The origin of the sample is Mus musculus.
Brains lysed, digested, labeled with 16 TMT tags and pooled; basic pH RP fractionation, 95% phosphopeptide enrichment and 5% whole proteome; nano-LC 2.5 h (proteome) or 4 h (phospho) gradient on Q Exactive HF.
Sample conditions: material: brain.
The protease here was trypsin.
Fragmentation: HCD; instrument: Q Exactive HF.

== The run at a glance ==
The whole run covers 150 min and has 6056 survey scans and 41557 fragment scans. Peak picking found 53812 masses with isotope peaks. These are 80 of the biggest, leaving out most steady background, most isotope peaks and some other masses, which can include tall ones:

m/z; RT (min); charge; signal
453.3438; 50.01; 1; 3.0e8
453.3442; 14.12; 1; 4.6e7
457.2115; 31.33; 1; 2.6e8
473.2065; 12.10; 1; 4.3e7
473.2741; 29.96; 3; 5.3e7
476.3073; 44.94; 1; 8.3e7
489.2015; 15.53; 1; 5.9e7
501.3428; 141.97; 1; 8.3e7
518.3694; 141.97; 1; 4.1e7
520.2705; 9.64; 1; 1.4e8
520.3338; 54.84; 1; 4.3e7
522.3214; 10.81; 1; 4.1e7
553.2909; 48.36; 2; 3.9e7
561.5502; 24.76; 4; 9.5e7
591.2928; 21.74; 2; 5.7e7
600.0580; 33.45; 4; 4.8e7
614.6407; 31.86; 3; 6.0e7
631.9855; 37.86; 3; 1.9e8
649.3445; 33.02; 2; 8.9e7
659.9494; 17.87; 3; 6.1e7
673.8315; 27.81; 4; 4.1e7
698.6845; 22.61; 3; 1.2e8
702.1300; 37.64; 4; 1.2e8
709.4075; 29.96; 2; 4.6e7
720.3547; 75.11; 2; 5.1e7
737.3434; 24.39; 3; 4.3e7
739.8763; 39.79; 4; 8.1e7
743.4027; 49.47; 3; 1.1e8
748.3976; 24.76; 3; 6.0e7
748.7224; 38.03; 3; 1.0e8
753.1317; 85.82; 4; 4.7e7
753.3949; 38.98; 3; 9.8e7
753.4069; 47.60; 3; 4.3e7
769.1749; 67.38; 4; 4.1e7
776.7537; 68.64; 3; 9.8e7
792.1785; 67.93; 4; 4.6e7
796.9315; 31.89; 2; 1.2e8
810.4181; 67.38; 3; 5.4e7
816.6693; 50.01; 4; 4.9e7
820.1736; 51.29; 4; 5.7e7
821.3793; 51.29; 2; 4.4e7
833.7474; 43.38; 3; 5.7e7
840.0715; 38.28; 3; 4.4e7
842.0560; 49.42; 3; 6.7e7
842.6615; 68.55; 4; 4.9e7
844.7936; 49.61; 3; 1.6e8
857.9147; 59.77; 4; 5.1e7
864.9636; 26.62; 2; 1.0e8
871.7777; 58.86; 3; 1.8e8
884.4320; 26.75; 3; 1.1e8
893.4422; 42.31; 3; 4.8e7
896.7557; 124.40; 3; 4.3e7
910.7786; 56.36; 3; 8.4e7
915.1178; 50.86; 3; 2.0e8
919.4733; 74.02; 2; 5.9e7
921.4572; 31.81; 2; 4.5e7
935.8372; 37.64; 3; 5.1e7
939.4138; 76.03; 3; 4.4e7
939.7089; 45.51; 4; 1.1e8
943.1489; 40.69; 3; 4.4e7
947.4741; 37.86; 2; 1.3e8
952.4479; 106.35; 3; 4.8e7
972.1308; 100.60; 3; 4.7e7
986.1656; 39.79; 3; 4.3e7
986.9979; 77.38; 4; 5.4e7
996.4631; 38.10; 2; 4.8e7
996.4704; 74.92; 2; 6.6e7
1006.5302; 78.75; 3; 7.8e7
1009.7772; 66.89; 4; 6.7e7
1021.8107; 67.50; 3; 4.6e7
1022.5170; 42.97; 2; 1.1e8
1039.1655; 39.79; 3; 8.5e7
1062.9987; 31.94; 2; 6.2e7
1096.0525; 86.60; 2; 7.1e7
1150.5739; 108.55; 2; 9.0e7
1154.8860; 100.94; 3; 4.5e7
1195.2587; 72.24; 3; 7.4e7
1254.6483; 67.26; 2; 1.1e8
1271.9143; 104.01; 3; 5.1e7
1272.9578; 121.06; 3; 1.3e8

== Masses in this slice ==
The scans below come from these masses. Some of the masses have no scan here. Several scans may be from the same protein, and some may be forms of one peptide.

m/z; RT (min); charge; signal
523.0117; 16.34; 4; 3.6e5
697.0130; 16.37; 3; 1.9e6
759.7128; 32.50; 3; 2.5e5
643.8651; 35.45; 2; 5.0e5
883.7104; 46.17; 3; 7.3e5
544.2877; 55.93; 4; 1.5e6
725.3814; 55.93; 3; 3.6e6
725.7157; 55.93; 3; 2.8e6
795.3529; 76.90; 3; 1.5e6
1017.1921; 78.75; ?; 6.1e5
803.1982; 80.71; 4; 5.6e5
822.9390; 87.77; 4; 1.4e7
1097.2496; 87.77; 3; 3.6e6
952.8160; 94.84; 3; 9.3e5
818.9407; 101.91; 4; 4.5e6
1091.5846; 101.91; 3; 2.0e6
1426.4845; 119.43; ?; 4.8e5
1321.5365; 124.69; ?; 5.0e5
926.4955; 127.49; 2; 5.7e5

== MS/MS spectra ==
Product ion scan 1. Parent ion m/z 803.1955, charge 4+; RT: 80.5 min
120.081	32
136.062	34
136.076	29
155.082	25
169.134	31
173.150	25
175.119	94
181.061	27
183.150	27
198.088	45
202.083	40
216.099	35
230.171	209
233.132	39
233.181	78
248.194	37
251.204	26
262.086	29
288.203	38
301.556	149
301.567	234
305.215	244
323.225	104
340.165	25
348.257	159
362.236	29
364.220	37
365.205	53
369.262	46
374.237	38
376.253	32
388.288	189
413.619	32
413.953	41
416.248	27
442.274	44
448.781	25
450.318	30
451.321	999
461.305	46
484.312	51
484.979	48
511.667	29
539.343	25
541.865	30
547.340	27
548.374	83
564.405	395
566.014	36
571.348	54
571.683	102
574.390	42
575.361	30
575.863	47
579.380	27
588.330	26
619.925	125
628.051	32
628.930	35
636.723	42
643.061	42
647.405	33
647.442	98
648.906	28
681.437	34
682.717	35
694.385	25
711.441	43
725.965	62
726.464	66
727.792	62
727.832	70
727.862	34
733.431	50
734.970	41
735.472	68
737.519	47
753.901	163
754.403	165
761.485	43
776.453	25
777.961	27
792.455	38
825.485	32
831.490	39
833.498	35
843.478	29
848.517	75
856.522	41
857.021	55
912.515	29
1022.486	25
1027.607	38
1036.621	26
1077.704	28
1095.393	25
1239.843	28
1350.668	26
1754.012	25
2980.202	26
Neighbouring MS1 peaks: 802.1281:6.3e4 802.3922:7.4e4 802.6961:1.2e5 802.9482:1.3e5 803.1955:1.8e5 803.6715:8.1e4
Interpretation: (+304.21)-K(+304.21)K(+304.21)S(+79.97)PDFNLTGSQSNM(+15.99)LK(+304.21) isolated at M+2 - 0.90
From: Glutamate receptor ionotropic, NMDA 2A (Grin2a, P35436)
Ion assignments: y(1) = 451.321, y(2) = 564.405, y(3) = 711.441, y(4) = 825.485, y(5) = 912.515, b(1) = 737.519, b(1)++ = 369.262, y(3)-CH4SO = 647.442, y(4)-CH4SO = 761.485, y(5)-CH4SO = 848.517, b(3)-H3PO4++ = 619.925, b(5)-H3PO4++ = 725.965, b(7)-H3PO4++ = 856.522, imm. F = 120.081, whole tag = 305.215, b(5)-H3PO4++ iso1 = 726.464, b(7)-H3PO4++ iso1 = 857.021

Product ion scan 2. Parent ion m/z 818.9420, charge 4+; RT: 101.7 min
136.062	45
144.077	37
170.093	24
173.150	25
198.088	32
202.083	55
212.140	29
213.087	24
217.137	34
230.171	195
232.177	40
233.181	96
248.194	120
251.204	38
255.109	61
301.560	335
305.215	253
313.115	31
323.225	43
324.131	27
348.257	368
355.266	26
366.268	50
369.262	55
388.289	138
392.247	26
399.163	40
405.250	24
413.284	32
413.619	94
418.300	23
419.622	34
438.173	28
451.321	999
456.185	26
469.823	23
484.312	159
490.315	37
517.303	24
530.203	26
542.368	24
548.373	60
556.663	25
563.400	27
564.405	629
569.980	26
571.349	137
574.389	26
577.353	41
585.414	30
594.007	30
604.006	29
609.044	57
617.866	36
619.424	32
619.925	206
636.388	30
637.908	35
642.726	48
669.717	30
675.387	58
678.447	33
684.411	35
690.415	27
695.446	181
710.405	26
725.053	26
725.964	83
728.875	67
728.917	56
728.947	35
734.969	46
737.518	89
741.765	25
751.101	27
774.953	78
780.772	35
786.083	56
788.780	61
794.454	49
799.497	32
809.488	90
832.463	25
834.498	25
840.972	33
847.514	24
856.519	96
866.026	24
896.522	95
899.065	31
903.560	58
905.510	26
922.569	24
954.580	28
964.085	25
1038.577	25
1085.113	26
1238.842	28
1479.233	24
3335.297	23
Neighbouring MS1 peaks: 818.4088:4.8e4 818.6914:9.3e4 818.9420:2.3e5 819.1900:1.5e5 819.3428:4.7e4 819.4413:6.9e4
Interpretation: (+304.21)-K(+304.21)K(+304.21)S(+79.97)PDFNLTGS(+79.97)QSNMLK(+304.21) isolated at M+1 - 0.50 / (+304.21)-K(+304.21)K(+304.21)S(+79.97)PDFNLT(+79.97)GSQSNMLK(+304.21) isolated at M+1 - 0.45
From: Glutamate receptor ionotropic, NMDA 2A (Grin2a, P35436)
Ion assignments for the first candidate: y(1) = 451.321, y(2) = 564.405, y(3) = 695.446, y(4) = 809.488, y(4)++ = 405.250, y(5) = 896.522, b(1) = 737.518, b(1)++ = 369.262, b(2)++ = 585.414, b(5)++ = 774.953, b(7)++ = 905.510, b(7)+++ = 604.006, b(9)+++ = 675.387, b(3)-H3PO4 = 1238.842, b(3)-H3PO4++ = 619.925, b(5)-H3PO4++ = 725.964, b(6)-H3PO4++ = 799.497, b(7)-H3PO4++ = 856.519, whole tag = 305.215

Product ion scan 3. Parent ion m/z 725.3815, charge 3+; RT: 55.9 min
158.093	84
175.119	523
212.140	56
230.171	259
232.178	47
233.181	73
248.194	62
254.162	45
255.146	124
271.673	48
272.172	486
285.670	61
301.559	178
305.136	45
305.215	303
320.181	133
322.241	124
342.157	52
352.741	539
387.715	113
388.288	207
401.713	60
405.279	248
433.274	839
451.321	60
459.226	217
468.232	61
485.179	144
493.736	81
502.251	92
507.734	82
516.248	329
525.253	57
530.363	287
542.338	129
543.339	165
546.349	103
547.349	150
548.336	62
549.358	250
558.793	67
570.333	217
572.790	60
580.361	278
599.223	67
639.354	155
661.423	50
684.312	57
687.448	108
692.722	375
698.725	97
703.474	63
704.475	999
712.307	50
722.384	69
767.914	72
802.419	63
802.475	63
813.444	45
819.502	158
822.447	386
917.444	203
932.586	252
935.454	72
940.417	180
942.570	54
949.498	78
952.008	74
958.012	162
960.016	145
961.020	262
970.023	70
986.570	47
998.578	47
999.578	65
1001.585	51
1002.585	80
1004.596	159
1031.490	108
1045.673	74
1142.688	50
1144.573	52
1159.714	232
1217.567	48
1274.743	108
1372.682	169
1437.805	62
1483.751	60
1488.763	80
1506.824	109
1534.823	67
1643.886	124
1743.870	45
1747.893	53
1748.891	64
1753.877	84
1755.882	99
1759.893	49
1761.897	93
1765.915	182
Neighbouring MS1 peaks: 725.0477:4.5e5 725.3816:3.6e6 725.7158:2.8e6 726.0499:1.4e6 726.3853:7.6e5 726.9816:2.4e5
Interpretation: (+304.21)-QHS(+79.97)YDNILDK(+304.21)PR - 0.99
From: Glutamate receptor ionotropic, NMDA 2A (Grin2a, P35436)
Ion assignments: y(1) = 175.119, y(2) = 272.172, y(3) = 704.475, y(3)++ = 352.741, y(4) = 819.502, y(5) = 932.586, y(6) = 1045.673, y(7) = 1159.714, y(7)++ = 580.361, y(8) = 1274.743, y(9) = 1437.805, b(1) = 433.274, b(2) = 570.333, b(2)++ = 285.670, y(1)-NH3 = 158.093, y(2)-H2O = 254.162, y(2)-NH3 = 255.146, y(3)-NH3 = 687.448, y(4)-NH3 = 802.475, y(7)-NH3 = 1142.688, y(10)-H3PO4 = 1506.824, y(11)-H3PO4 = 1643.886, y(11)-H3PO4++ = 822.447, b(3)-H3PO4 = 639.354, b(3)-H3PO4++ = 320.181, b(4)-H3PO4 = 802.419, b(4)-H3PO4++ = 401.713, b(5)-H3PO4 = 917.444, b(5)-H3PO4++ = 459.226, b(6)-H3PO4 = 1031.490, b(6)-H3PO4++ = 516.248, b(7)-H3PO4 = 1144.573, b(7)-H3PO4++ = 572.790, b(9)-H3PO4 = 1372.682, a(1) = 405.279, a(2) = 542.338, prec-H3PO4+++ = 692.722, internal K(+304.21)P = 530.363, internal DK(+304.21) = 548.336, internal LDK(+304.21) = 661.423, whole tag = 305.215

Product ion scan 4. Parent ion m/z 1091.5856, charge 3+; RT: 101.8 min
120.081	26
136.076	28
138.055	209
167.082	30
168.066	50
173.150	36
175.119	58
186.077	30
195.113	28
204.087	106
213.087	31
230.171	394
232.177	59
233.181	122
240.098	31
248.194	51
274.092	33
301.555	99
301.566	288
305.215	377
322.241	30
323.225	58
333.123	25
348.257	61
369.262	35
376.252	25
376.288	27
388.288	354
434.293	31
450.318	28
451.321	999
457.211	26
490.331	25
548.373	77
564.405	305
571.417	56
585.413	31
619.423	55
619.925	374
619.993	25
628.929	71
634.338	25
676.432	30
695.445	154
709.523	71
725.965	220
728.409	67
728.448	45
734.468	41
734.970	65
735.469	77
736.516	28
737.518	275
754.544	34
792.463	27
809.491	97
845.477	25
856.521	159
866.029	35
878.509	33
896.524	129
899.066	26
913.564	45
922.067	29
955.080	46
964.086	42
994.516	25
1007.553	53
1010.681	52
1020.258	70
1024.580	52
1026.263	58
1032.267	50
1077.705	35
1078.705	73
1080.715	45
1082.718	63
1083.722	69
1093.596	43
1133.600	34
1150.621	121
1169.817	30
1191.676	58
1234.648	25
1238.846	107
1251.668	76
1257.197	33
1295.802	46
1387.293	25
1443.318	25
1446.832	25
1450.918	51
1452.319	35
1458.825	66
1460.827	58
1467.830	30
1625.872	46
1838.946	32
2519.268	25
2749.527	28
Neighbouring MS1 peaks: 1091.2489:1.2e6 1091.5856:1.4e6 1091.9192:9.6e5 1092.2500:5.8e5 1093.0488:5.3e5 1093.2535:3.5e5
Interpretation: (+304.21)-K(+304.21)K(+304.21)S(+79.97)PDFNLTGS(+79.97)QSNMLK(+304.21) isolated at M+1 - 0.98
From: Glutamate receptor ionotropic, NMDA 2A (Grin2a, P35436)
Ion assignments: y(1) = 451.321, y(2) = 564.405, y(3) = 695.445, y(4) = 809.491, y(5) = 896.524, y(6) = 1024.580, b(1) = 737.518, b(1)++ = 369.262, b(2) = 1169.817, b(2)++ = 585.413, y(1)-NH3 = 434.293, y(4)-NH3 = 792.463, y(5)-H2O = 878.509, y(6)-NH3 = 1007.553, y(7)-H3PO4 = 1093.596, y(8)-H3PO4 = 1150.621, y(9)-H3PO4 = 1251.668, y(12)-H3PO4 = 1625.872, b(3)-H3PO4 = 1238.846, b(3)-H3PO4++ = 619.925, b(5)-H3PO4 = 1450.918, b(5)-H3PO4++ = 725.965, b(7)-H3PO4++ = 856.521, a(1) = 709.523, internal PD = 213.087, internal SNM = 333.123, imm. F = 120.081, whole tag = 305.215

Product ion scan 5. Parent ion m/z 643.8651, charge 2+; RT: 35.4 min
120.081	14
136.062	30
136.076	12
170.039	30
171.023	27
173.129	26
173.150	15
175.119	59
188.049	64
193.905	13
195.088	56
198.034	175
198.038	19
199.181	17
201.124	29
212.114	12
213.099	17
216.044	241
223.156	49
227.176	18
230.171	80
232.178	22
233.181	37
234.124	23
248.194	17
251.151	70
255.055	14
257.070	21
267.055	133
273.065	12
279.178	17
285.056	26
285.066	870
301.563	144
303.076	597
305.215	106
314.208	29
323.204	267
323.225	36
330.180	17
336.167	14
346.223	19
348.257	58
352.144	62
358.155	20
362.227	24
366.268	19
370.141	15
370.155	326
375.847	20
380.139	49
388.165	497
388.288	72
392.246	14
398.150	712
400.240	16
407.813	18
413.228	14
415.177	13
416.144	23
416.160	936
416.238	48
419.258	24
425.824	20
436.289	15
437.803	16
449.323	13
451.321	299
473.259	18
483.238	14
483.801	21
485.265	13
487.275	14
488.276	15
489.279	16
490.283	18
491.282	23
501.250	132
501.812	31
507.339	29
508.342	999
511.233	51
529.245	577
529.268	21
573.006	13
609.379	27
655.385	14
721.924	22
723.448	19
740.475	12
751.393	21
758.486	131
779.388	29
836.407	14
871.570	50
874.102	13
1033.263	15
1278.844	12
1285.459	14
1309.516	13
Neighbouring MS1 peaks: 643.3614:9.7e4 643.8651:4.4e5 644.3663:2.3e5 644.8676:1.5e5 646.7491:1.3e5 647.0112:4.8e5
Interpretation: unknown

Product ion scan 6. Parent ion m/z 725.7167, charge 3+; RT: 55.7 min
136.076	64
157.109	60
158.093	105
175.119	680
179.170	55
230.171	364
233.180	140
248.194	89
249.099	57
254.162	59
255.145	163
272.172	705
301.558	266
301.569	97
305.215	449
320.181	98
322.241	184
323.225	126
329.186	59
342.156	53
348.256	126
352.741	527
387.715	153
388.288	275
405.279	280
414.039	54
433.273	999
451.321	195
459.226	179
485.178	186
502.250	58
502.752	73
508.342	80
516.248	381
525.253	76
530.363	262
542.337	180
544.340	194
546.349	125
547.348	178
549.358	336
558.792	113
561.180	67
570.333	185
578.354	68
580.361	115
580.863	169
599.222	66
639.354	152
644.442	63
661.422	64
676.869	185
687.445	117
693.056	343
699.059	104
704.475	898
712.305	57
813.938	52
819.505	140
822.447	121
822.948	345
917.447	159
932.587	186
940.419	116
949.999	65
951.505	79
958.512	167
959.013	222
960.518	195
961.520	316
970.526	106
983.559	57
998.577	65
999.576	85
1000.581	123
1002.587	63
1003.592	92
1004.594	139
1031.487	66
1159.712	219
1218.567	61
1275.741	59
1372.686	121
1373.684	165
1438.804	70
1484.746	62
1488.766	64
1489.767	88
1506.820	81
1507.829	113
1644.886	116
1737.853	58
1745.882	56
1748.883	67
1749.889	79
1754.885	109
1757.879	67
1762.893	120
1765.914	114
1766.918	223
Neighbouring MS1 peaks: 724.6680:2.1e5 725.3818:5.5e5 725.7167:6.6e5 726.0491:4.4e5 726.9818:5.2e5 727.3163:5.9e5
Interpretation: (+304.21)-QHS(+79.97)YDNILDK(+304.21)PR isolated at M+1 - 0.99
From: Glutamate receptor ionotropic, NMDA 2A (Grin2a, P35436)
Ion assignments: y(1) = 175.119, y(2) = 272.172, y(3) = 704.475, y(3)++ = 352.741, y(4) = 819.505, y(5) = 932.587, y(7) = 1159.712, y(7)++ = 580.361, b(1) = 433.273, b(2) = 570.333, y(1)-H2O = 157.109, y(1)-NH3 = 158.093, y(2)-H2O = 254.162, y(2)-NH3 = 255.145, y(3)-NH3 = 687.445, y(10)-H3PO4 = 1506.820, y(11)-H3PO4++ = 822.447, b(3)-H3PO4 = 639.354, b(3)-H3PO4++ = 320.181, b(5)-H3PO4 = 917.447, b(5)-H3PO4++ = 459.226, b(6)-H3PO4 = 1031.487, b(6)-H3PO4++ = 516.248, b(9)-H3PO4 = 1372.686, a(1) = 405.279, a(2) = 542.337, internal K(+304.21)P = 530.363, internal LDK(+304.21) = 661.422, imm. Y = 136.076, whole tag = 305.215, y(7)++ iso1 = 580.863, y(11)-H3PO4++ iso1 = 822.948, b(9)-H3PO4 iso1 = 1373.684, y(10)-H3PO4 iso1 = 1507.829

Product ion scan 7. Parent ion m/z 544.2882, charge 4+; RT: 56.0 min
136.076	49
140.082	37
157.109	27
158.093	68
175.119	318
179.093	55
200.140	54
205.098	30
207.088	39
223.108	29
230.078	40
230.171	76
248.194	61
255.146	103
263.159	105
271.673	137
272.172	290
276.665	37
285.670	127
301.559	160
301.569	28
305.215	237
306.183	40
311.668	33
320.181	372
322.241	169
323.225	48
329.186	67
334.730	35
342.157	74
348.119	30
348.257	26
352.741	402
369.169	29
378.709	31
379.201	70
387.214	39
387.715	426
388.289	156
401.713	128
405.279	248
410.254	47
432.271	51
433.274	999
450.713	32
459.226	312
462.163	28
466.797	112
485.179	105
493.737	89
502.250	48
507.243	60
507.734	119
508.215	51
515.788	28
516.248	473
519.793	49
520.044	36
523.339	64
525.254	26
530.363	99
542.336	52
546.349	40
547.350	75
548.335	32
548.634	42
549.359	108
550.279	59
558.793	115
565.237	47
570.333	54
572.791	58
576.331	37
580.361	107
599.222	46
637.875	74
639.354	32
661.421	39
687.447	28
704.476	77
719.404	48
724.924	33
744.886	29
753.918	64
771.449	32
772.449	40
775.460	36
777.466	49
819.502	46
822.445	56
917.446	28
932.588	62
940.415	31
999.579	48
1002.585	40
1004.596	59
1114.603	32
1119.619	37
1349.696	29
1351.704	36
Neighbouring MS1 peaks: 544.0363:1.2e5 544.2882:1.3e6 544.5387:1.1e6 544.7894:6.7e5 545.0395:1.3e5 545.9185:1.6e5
Same neutral mass as scan 3, at another charge and at about the same time. Recurring here: scan 3's b(2)++, y(1), y(2), y(3), y(3)++, y(4), y(5) and y(7)++.
Interpretation: (+304.21)-QHS(+79.97)YDNILDK(+304.21)PR - 0.99
From: Glutamate receptor ionotropic, NMDA 2A (Grin2a, P35436)
Ion assignments: y(1) = 175.119, y(2) = 272.172, y(3) = 704.476, y(3)++ = 352.741, y(4) = 819.502, y(4)++ = 410.254, y(5) = 932.588, y(5)++ = 466.797, y(6)++ = 523.339, y(7)++ = 580.361, y(8)++ = 637.875, y(9)++ = 719.404, b(1) = 433.274, b(2) = 570.333, b(2)++ = 285.670, b(3)++ = 369.169, b(5)++ = 508.215, b(6)++ = 565.237, y(1)-H2O = 157.109, y(1)-NH3 = 158.093, y(2)-NH3 = 255.146, y(3)-NH3 = 687.447, y(10)-H3PO4++ = 753.918, y(11)-H3PO4++ = 822.445, b(2)-H2O++ = 276.665, b(3)-H3PO4 = 639.354, b(3)-H3PO4++ = 320.181, b(4)-H3PO4++ = 401.713, b(5)-H3PO4 = 917.446, b(5)-H3PO4++ = 459.226, b(6)-H3PO4++ = 516.248, b(7)-H3PO4++ = 572.791, a(1) = 405.279, a(2) = 542.336, prec-H3PO4++++ = 519.793, internal DN = 230.078, internal K(+304.21)P = 530.363, internal DK(+304.21) = 548.335, internal LDK(+304.21) = 661.421, imm. Y = 136.076, whole tag = 305.215, prec-H3PO4++++ iso1 = 520.044

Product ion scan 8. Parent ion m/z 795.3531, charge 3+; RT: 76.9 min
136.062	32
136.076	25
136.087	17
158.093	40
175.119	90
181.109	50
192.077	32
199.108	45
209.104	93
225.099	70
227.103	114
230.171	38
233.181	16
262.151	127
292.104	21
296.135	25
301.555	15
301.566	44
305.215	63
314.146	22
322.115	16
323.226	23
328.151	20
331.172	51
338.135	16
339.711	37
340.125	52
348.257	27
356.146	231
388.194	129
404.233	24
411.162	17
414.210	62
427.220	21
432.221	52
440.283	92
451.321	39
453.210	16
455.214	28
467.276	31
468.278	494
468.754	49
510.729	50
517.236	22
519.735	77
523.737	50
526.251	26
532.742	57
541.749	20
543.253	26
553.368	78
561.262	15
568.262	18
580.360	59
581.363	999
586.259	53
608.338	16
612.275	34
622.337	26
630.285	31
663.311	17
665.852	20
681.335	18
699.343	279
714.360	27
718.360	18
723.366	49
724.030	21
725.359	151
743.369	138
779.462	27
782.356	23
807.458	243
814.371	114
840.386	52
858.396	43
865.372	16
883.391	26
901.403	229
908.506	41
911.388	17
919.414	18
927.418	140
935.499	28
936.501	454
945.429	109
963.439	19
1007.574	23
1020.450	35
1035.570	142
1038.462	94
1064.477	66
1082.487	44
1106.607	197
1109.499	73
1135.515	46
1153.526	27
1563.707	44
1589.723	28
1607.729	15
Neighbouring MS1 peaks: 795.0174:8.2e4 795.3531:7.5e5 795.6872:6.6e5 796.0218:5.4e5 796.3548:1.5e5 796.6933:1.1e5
Interpretation: (+304.21)-YLPEEVAHSDIS(+79.97)ETS(+79.97)SR - 0.85 / (+304.21)-YLPEEVAHS(+79.97)DISETS(+79.97)SR - 0.05
From: Glutamate receptor ionotropic, NMDA 2A (Grin2a, P35436)
Ion assignments for the first candidate: y(1) = 175.119, y(2) = 262.151, b(1) = 468.278, b(2) = 581.363, b(4) = 807.458, b(5) = 936.501, b(6) = 1035.570, b(7) = 1106.607, b(8)++ = 622.337, b(9)++ = 665.852, b(10)++ = 723.366, y(1)-NH3 = 158.093, y(3)-H3PO4 = 331.172, y(4)-H3PO4 = 432.221, y(5)-H3PO4 = 561.262, b(10)-H2O++ = 714.360, a(1) = 440.283, a(2) = 553.368, a(4) = 779.462, a(5) = 908.506, a(6) = 1007.574, internal AH-CO = 181.109, internal PE-CO = 199.108, internal AH = 209.104, internal HS = 225.099, internal PE = 227.103, internal AHS = 296.135, internal HSD-H2O = 322.115, internal PEE-H2O = 338.135, internal HSD = 340.125, internal PEE = 356.146, internal AHSD = 411.162, internal HSDI = 453.210, internal PEEV = 455.214, internal PEEVA = 526.251, internal PEEVAH = 663.311, imm. Y = 136.076, whole tag = 305.215

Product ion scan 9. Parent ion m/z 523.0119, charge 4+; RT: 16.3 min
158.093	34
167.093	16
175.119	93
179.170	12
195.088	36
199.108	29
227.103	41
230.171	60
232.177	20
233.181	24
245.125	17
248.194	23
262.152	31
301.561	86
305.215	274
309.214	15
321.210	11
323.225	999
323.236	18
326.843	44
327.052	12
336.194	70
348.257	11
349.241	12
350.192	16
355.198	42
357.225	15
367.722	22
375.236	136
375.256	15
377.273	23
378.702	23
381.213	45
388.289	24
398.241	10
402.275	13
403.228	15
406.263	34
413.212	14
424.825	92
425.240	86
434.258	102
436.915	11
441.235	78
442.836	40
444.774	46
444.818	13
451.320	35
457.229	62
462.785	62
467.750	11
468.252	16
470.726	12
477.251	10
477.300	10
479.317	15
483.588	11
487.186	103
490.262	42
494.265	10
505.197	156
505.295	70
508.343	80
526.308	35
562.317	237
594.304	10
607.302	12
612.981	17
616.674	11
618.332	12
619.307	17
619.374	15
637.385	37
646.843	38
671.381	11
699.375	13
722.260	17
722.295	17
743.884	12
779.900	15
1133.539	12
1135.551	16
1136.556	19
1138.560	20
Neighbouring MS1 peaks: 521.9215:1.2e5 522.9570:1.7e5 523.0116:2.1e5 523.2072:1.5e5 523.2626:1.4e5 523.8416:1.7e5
Interpretation: (+304.21)-EAGHGS(+79.97)DK(+304.21)EDISR - 0.99
From: Plasma membrane calcium-transporting ATPase 4 (Atp2b4, Q6Q477)
Ion assignments: y(1) = 175.119, y(2) = 262.152, y(3) = 375.236, y(4) = 490.262, y(5) = 619.307, y(6)++ = 526.308, b(1) = 434.258, b(2) = 505.295, b(3) = 562.317, b(4) = 699.375, b(4)++ = 350.192, b(5)++ = 378.702, y(1)-NH3 = 158.093, y(2)-NH3 = 245.125, y(3)-H2O = 357.225, y(8)-H3PO4++ = 618.332, y(9)-H3PO4++ = 646.843, y(11)-H3PO4++ = 743.884, b(6)-H3PO4++ = 413.212, b(7)-H3PO4++ = 470.726, a(1) = 406.263, a(2) = 477.300, a(4) = 671.381, whole tag = 305.215

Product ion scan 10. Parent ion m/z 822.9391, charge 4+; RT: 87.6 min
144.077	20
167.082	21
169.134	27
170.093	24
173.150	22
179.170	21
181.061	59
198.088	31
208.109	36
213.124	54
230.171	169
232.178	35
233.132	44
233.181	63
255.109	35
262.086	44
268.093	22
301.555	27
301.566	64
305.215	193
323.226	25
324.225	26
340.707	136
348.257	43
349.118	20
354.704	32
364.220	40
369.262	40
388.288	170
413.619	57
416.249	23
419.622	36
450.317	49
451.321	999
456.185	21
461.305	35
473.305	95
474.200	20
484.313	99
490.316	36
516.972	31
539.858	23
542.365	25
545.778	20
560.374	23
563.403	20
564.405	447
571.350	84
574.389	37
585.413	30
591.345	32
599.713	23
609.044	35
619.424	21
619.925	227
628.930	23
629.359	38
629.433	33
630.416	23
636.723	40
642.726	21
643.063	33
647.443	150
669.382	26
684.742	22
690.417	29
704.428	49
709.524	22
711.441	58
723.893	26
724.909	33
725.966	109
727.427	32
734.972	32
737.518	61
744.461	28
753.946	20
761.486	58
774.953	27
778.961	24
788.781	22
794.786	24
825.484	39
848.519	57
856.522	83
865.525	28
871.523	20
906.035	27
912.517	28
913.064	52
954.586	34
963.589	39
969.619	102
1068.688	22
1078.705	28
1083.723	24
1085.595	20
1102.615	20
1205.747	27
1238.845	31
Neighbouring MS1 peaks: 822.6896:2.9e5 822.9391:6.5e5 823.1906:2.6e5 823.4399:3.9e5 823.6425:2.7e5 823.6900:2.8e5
Interpretation: (+304.21)-K(+304.21)K(+304.21)S(+79.97)PDFNLTGS(+79.97)QSNM(+15.99)LK(+304.21) isolated at M+1 - 0.60 / (+304.21)-K(+304.21)K(+304.21)S(+79.97)PDFNLT(+79.97)GSQSNM(+15.99)LK(+304.21) isolated at M+1 - 0.10 / (+304.21)-K(+304.21)K(+304.21)S(+79.97)PDFNLTGSQS(+79.97)NM(+15.99)LK(+304.21) isolated at M+1 - 0.05
From: Glutamate receptor ionotropic, NMDA 2A (Grin2a, P35436), if the peptide is right
Ion assignments for the first candidate: y(1) = 451.321, y(2) = 564.405, y(3) = 711.441, y(4) = 825.484, y(5) = 912.517, b(1) = 737.518, b(1)++ = 369.262, b(2)++ = 585.413, b(5)++ = 774.953, b(5)+++ = 516.972, y(3)-CH4SO = 647.443, y(4)-CH4SO = 761.486, y(5)-CH4SO = 848.519, b(3)-H3PO4 = 1238.845, b(3)-H3PO4++ = 619.925, b(5)-H3PO4++ = 725.966, b(7)-H3PO4++ = 856.522, b(8)-H3PO4++ = 913.064, b(9)-H3PO4++ = 963.589, a(1) = 709.524, internal SNM(+15.99) = 349.118, internal PDFN = 474.200, whole tag = 305.215

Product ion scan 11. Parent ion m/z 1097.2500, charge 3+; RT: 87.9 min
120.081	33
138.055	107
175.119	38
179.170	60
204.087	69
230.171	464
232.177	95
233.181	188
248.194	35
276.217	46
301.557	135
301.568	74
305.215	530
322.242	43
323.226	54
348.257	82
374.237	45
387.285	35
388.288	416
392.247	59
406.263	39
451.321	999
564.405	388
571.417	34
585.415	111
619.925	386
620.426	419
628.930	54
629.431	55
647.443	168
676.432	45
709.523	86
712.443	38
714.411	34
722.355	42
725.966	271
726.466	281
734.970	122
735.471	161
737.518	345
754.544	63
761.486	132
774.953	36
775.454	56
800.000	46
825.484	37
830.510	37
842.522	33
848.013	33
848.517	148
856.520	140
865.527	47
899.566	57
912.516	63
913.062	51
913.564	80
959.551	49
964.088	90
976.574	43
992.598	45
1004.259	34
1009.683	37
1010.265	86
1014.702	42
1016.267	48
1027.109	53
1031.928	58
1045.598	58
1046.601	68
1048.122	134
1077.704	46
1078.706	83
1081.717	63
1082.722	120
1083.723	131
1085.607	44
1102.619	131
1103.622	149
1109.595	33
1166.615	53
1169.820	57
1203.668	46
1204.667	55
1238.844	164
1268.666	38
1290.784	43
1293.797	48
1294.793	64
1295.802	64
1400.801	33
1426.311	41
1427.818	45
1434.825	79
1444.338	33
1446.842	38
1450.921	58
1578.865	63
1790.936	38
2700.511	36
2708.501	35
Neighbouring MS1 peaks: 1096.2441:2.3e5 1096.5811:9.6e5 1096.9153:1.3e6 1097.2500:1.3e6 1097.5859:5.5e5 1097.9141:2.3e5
Interpretation: (+304.21)-K(+304.21)K(+304.21)S(+79.97)PDFNLTGS(+79.97)QSNM(+15.99)LK(+304.21) isolated at M+2 - 0.85 / (+304.21)-K(+304.21)K(+304.21)S(+79.97)PDFNLT(+79.97)GSQSNM(+15.99)LK(+304.21) isolated at M+2 - 0.05
From: Glutamate receptor ionotropic, NMDA 2A (Grin2a, P35436)
Ion assignments for the first candidate: y(1) = 451.321, y(2) = 564.405, y(4) = 825.484, y(5) = 912.516, b(1) = 737.518, b(2) = 1169.820, b(2)++ = 585.415, b(5)++ = 774.953, y(3)-CH4SO = 647.443, y(4)-CH4SO = 761.486, y(5)-CH4SO = 848.517, y(6)-CH4SO = 976.574, y(7)-H3PO4 = 1109.595, y(8)-H3PO4 = 1166.615, b(3)-H3PO4 = 1238.844, b(3)-H3PO4++ = 619.925, b(5)-H3PO4 = 1450.921, b(5)-H3PO4++ = 725.966, b(7)-H3PO4++ = 856.520, b(8)-H3PO4++ = 913.062, a(1) = 709.523, imm. F = 120.081, whole tag = 305.215, b(3)-H3PO4++ iso1 = 620.426, b(5)-H3PO4++ iso1 = 726.466, b(5)++ iso1 = 775.454, b(8)-H3PO4++ iso1 = 913.564

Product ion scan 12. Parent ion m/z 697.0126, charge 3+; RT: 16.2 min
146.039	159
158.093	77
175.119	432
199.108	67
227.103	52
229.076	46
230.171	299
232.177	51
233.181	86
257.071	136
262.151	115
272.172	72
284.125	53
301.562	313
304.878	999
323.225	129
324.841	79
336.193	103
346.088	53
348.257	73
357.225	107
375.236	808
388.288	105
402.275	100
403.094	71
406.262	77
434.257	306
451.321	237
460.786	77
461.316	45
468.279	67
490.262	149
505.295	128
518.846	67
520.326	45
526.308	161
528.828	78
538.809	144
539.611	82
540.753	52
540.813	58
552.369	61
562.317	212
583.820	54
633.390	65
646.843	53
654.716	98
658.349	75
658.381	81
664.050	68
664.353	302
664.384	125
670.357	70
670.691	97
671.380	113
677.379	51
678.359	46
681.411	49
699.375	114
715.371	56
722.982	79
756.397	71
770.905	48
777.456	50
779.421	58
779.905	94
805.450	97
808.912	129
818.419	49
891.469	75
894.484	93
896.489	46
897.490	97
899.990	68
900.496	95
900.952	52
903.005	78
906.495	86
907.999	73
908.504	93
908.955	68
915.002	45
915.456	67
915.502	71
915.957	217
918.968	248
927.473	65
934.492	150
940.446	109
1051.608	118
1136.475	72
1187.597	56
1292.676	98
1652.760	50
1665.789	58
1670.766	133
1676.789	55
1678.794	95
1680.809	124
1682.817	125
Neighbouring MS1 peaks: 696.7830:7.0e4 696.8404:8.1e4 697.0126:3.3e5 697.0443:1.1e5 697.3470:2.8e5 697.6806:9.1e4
Same neutral mass as scan 9, at another charge and at about the same time. Recurring here: that scan's b(2), b(3), b(4), y(1), y(2), y(3), y(4) and y(6)++.
Interpretation: (+304.21)-EAGHGS(+79.97)DK(+304.21)EDISR - 0.99
From: Plasma membrane calcium-transporting ATPase 4 (Atp2b4, Q6Q477)
Ion assignments: y(1) = 175.119, y(2) = 262.151, y(3) = 375.236, y(4) = 490.262, y(6) = 1051.608, y(6)++ = 526.308, y(7)++ = 583.820, b(1) = 434.257, b(2) = 505.295, b(3) = 562.317, b(4) = 699.375, b(5) = 756.397, y(1)-NH3 = 158.093, y(3)-H2O = 357.225, y(9)-H3PO4 = 1292.676, y(9)-H3PO4++ = 646.843, y(10)-H3PO4++ = 715.371, b(7)-H3PO4 = 940.446, b(10)-H3PO4++ = 808.912, a(1) = 406.262, a(4) = 671.380, prec-H3PO4+++ = 664.353, internal DK(+304.21)E = 677.379

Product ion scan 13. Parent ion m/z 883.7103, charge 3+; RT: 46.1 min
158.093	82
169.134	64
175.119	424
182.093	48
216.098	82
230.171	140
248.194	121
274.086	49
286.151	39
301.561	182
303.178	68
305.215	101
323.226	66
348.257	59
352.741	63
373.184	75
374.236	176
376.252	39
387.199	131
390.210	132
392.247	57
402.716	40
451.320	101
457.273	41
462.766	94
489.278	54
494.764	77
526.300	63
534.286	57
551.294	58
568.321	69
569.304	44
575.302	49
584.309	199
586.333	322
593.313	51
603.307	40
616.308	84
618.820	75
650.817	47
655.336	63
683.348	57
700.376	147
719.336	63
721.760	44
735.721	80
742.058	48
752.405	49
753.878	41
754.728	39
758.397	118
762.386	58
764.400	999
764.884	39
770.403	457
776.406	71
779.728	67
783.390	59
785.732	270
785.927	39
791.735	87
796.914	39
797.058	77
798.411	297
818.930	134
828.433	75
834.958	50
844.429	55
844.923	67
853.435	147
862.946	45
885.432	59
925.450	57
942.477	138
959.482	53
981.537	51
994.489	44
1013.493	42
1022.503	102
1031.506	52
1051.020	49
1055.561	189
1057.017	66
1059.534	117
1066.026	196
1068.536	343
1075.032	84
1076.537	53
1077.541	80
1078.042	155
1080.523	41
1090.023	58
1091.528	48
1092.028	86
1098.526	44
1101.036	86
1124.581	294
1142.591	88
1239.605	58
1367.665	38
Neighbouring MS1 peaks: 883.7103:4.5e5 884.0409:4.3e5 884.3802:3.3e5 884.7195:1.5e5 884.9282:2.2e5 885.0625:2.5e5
Interpretation: (+304.21)-S(+79.97)M(+15.99)ES(+79.97)LRQDS(+79.97)LNQNPVSQR - 0.90
From: Glutamate receptor ionotropic, NMDA 2A (Grin2a, P35436)
Ion assignments: y(1) = 175.119, y(2) = 303.178, y(3) = 390.210, y(4) = 489.278, y(5) = 586.333, y(6) = 700.376, y(7) = 828.433, y(8) = 942.477, y(9) = 1055.561, y(1)-NH3 = 158.093, y(2)-NH3 = 286.151, y(3)-NH3 = 373.184, y(5)-H2O = 568.321, y(5)-NH3 = 569.304, y(6)-NH3 = 683.348, y(8)-NH3 = 925.450, y(10)-H3PO4 = 1124.581, y(11)-H3PO4 = 1239.605, y(12)-H3PO4 = 1367.665, y(13)-H3PO4++ = 762.386, y(14)-H3PO4++ = 818.930, whole tag = 305.215

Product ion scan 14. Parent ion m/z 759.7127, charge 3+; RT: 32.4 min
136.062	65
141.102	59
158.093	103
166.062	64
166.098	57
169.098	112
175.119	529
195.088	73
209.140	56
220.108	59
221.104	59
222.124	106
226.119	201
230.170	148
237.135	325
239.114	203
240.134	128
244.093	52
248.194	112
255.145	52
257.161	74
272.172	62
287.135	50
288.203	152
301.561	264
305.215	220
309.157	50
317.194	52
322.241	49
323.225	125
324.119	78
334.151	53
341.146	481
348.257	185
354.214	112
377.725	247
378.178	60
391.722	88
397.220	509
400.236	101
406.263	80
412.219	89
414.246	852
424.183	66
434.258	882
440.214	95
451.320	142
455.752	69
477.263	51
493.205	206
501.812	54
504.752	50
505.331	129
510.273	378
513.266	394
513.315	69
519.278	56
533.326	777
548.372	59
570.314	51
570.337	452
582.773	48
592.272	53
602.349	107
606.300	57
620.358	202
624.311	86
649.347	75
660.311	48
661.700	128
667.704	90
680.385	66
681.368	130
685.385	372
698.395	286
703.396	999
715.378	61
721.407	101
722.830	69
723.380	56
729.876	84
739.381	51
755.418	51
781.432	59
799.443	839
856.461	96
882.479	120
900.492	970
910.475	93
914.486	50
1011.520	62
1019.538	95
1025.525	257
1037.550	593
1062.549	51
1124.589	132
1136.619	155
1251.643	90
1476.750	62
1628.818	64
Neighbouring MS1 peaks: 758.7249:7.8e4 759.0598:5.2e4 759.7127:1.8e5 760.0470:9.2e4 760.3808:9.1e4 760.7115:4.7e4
Interpretation: (+304.21)-EVST(+79.97)PQDVHTTQGVPAAR - 0.98
From: Intermembrane lipid transfer protein VPS13C (Vps13c, Q8BX70)
Ion assignments: y(1) = 175.119, y(3) = 317.194, y(4) = 414.246, y(5) = 513.315, y(5)++ = 257.161, y(6) = 570.337, y(7) = 698.395, y(8) = 799.443, y(9) = 900.492, y(10) = 1037.550, y(10)++ = 519.278, y(11) = 1136.619, y(12) = 1251.643, y(14) = 1476.750, b(1) = 434.258, b(2) = 533.326, b(3) = 620.358, y(1)-NH3 = 158.093, y(4)-NH3 = 397.220, y(7)-NH3 = 681.368, y(8)-H2O = 781.432, y(9)-H2O = 882.479, y(10)-H2O = 1019.538, y(10)-H2O++ = 510.273, y(14)-H2O++ = 729.876, b(3)-H2O = 602.349, b(4)-H3PO4 = 703.396, a(1) = 406.263, a(2) = 505.331, internal PA-CO = 141.102, internal PA = 169.098, internal VH-CO = 209.140, internal HT-H2O = 221.104, internal PQ = 226.119, internal VH = 237.135, internal HT = 239.114, internal PAA = 240.134, internal QD = 244.093, internal TQG = 287.135, internal PQD = 341.146, internal PQDV = 440.214, whole tag = 305.215

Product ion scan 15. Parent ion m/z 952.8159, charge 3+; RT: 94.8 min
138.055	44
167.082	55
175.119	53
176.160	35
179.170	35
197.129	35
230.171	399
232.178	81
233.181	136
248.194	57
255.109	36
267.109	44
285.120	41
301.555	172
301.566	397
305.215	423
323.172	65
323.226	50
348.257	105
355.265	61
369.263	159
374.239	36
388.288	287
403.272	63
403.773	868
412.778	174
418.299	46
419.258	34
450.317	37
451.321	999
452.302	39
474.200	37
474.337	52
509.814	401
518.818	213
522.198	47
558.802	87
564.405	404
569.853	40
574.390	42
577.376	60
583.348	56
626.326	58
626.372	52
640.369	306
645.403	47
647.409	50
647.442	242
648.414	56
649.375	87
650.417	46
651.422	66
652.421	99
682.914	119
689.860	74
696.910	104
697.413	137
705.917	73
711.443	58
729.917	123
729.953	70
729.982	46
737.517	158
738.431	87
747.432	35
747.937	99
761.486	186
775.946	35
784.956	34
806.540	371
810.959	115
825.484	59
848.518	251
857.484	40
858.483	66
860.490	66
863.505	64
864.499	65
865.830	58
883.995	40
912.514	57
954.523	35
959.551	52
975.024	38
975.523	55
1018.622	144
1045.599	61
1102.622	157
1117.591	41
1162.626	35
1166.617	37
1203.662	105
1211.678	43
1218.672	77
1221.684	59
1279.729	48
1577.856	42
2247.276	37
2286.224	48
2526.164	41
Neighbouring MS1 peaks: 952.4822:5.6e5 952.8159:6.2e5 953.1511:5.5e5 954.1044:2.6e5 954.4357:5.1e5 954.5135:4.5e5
Interpretation: (+304.21)-K(+304.21)S(+79.97)PDFNLTGS(+79.97)QSNM(+15.99)LK(+304.21) isolated at M+1 - 0.85 / (+304.21)-K(+304.21)S(+79.97)PDFNLTGSQS(+79.97)NM(+15.99)LK(+304.21) isolated at M+1 - 0.05
From: Glutamate receptor ionotropic, NMDA 2A (Grin2a, P35436)
Ion assignments for the first candidate: y(1) = 451.321, y(2) = 564.405, y(3) = 711.443, y(4) = 825.484, y(5) = 912.514, b(1) = 737.517, b(1)++ = 369.263, b(4)++ = 558.802, y(3)-CH4SO = 647.442, y(4)-CH4SO = 761.486, y(5)-CH4SO = 848.518, y(8)-H3PO4 = 1166.617, b(2)-H3PO4 = 806.540, b(2)-H3PO4++ = 403.773, b(3)-H3PO4++ = 452.302, b(4)-H3PO4 = 1018.622, b(4)-H3PO4++ = 509.814, b(5)-H3PO4++ = 583.348, b(6)-H3PO4 = 1279.729, b(6)-H3PO4++ = 640.369, b(7)-H3PO4++ = 696.910, b(8)-H3PO4++ = 747.432, b(9)-H3PO4++ = 775.946, internal PDFN = 474.200, whole tag = 305.215, b(7)-H3PO4++ iso1 = 697.413, b(8)-H3PO4++ iso1 = 747.937

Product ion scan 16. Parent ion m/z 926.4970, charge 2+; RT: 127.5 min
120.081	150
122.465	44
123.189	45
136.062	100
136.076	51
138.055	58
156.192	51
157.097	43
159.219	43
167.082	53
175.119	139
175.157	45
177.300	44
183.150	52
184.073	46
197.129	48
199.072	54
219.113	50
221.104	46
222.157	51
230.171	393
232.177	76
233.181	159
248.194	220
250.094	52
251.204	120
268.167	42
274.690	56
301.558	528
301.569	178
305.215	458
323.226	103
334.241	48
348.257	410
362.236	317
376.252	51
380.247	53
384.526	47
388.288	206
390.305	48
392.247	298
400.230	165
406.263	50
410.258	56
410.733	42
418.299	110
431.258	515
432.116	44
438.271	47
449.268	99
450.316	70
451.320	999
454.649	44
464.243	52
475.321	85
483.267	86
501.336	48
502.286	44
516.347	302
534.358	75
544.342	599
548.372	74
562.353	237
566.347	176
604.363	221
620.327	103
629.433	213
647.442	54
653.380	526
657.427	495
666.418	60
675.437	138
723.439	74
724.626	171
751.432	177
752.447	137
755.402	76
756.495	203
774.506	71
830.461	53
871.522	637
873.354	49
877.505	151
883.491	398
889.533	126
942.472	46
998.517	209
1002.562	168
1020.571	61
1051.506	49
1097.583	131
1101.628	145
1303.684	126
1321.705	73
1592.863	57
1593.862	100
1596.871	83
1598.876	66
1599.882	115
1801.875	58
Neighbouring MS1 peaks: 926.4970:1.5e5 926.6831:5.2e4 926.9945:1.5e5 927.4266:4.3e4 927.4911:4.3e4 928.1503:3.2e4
Interpretation: (+304.21)-GS(+79.97)LIVDMVSDK(+304.21) - 0.99
From: Glutamate receptor ionotropic, NMDA 2A (Grin2a, P35436)
Ion assignments: y(1) = 451.320, y(2) = 566.347, y(3) = 653.380, y(4) = 752.447, y(5) = 883.491, y(6) = 998.517, y(7) = 1097.583, b(1) = 362.236, b(4) = 755.402, b(2)-H3PO4 = 431.258, b(3)-H3PO4 = 544.342, b(4)-H3PO4 = 657.427, b(5)-H3PO4 = 756.495, b(6)-H3PO4 = 871.522, b(7)-H3PO4 = 1002.562, b(8)-H3PO4 = 1101.628, b(10)-H3PO4 = 1303.684, a(1) = 334.241, prec-H3PO4++ = 877.505, whole tag = 305.215

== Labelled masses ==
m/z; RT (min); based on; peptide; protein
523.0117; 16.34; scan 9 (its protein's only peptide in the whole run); (+304.21)-EAGHGS(+79.97)DK(+304.21)EDISR; Atp2b4 (rests on one peptide)
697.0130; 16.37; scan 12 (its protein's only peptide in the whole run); (+304.21)-EAGHGS(+79.97)DK(+304.21)EDISR; Atp2b4 (rests on one peptide)
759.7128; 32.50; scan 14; (+304.21)-EVST(+79.97)PQDVHTTQGVPAAR; Vps13c
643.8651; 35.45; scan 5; no label; -
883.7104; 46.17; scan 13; (+304.21)-S(+79.97)M(+15.99)ES(+79.97)LRQDS(+79.97)LNQNPVSQR; Grin2a
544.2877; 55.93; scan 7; (+304.21)-QHS(+79.97)YDNILDK(+304.21)PR; Grin2a
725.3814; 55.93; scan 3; (+304.21)-QHS(+79.97)YDNILDK(+304.21)PR; Grin2a
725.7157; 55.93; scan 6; (+304.21)-QHS(+79.97)YDNILDK(+304.21)PR isolated at M+1; Grin2a
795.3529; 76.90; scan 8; (+304.21)-YLPEEVAHSDIS(+79.97)ETS(+79.97)SR (site uncertain); Grin2a
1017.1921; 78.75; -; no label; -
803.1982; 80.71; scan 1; (+304.21)-K(+304.21)K(+304.21)S(+79.97)PDFNLTGSQSNM(+15.99)LK(+304.21) isolated at M+2; Grin2a
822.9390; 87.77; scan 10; (+304.21)-K(+304.21)K(+304.21)S(+79.97)PDFNLTGS(+79.97)QSNM(+15.99)LK(+304.21) isolated at M+1 (uncertain); Grin2a, if the peptide is right
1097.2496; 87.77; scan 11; (+304.21)-K(+304.21)K(+304.21)S(+79.97)PDFNLTGS(+79.97)QSNM(+15.99)LK(+304.21) isolated at M+2 (site uncertain); Grin2a
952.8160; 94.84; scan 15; (+304.21)-K(+304.21)S(+79.97)PDFNLTGS(+79.97)QSNM(+15.99)LK(+304.21) isolated at M+1 (site uncertain); Grin2a
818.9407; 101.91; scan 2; (+304.21)-K(+304.21)K(+304.21)S(+79.97)PDFNLTGS(+79.97)QSNMLK(+304.21) isolated at M+1 (site uncertain); Grin2a
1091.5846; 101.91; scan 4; (+304.21)-K(+304.21)K(+304.21)S(+79.97)PDFNLTGS(+79.97)QSNMLK(+304.21) isolated at M+1; Grin2a
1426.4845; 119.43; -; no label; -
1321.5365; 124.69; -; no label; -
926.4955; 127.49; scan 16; (+304.21)-GS(+79.97)LIVDMVSDK(+304.21); Grin2a

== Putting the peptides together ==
- Scans 1, 2, 3, 4, 6, 7, 8, 11, 13, 15 and 16: 6 peptides of Glutamate receptor ionotropic, NMDA 2A (Grin2a, P35436). These scans cover residues 880-896, 928-938, 1017-1034, 1051-1067 and 1289-1300 of its 1464 residues. Scan 10 may belong here too.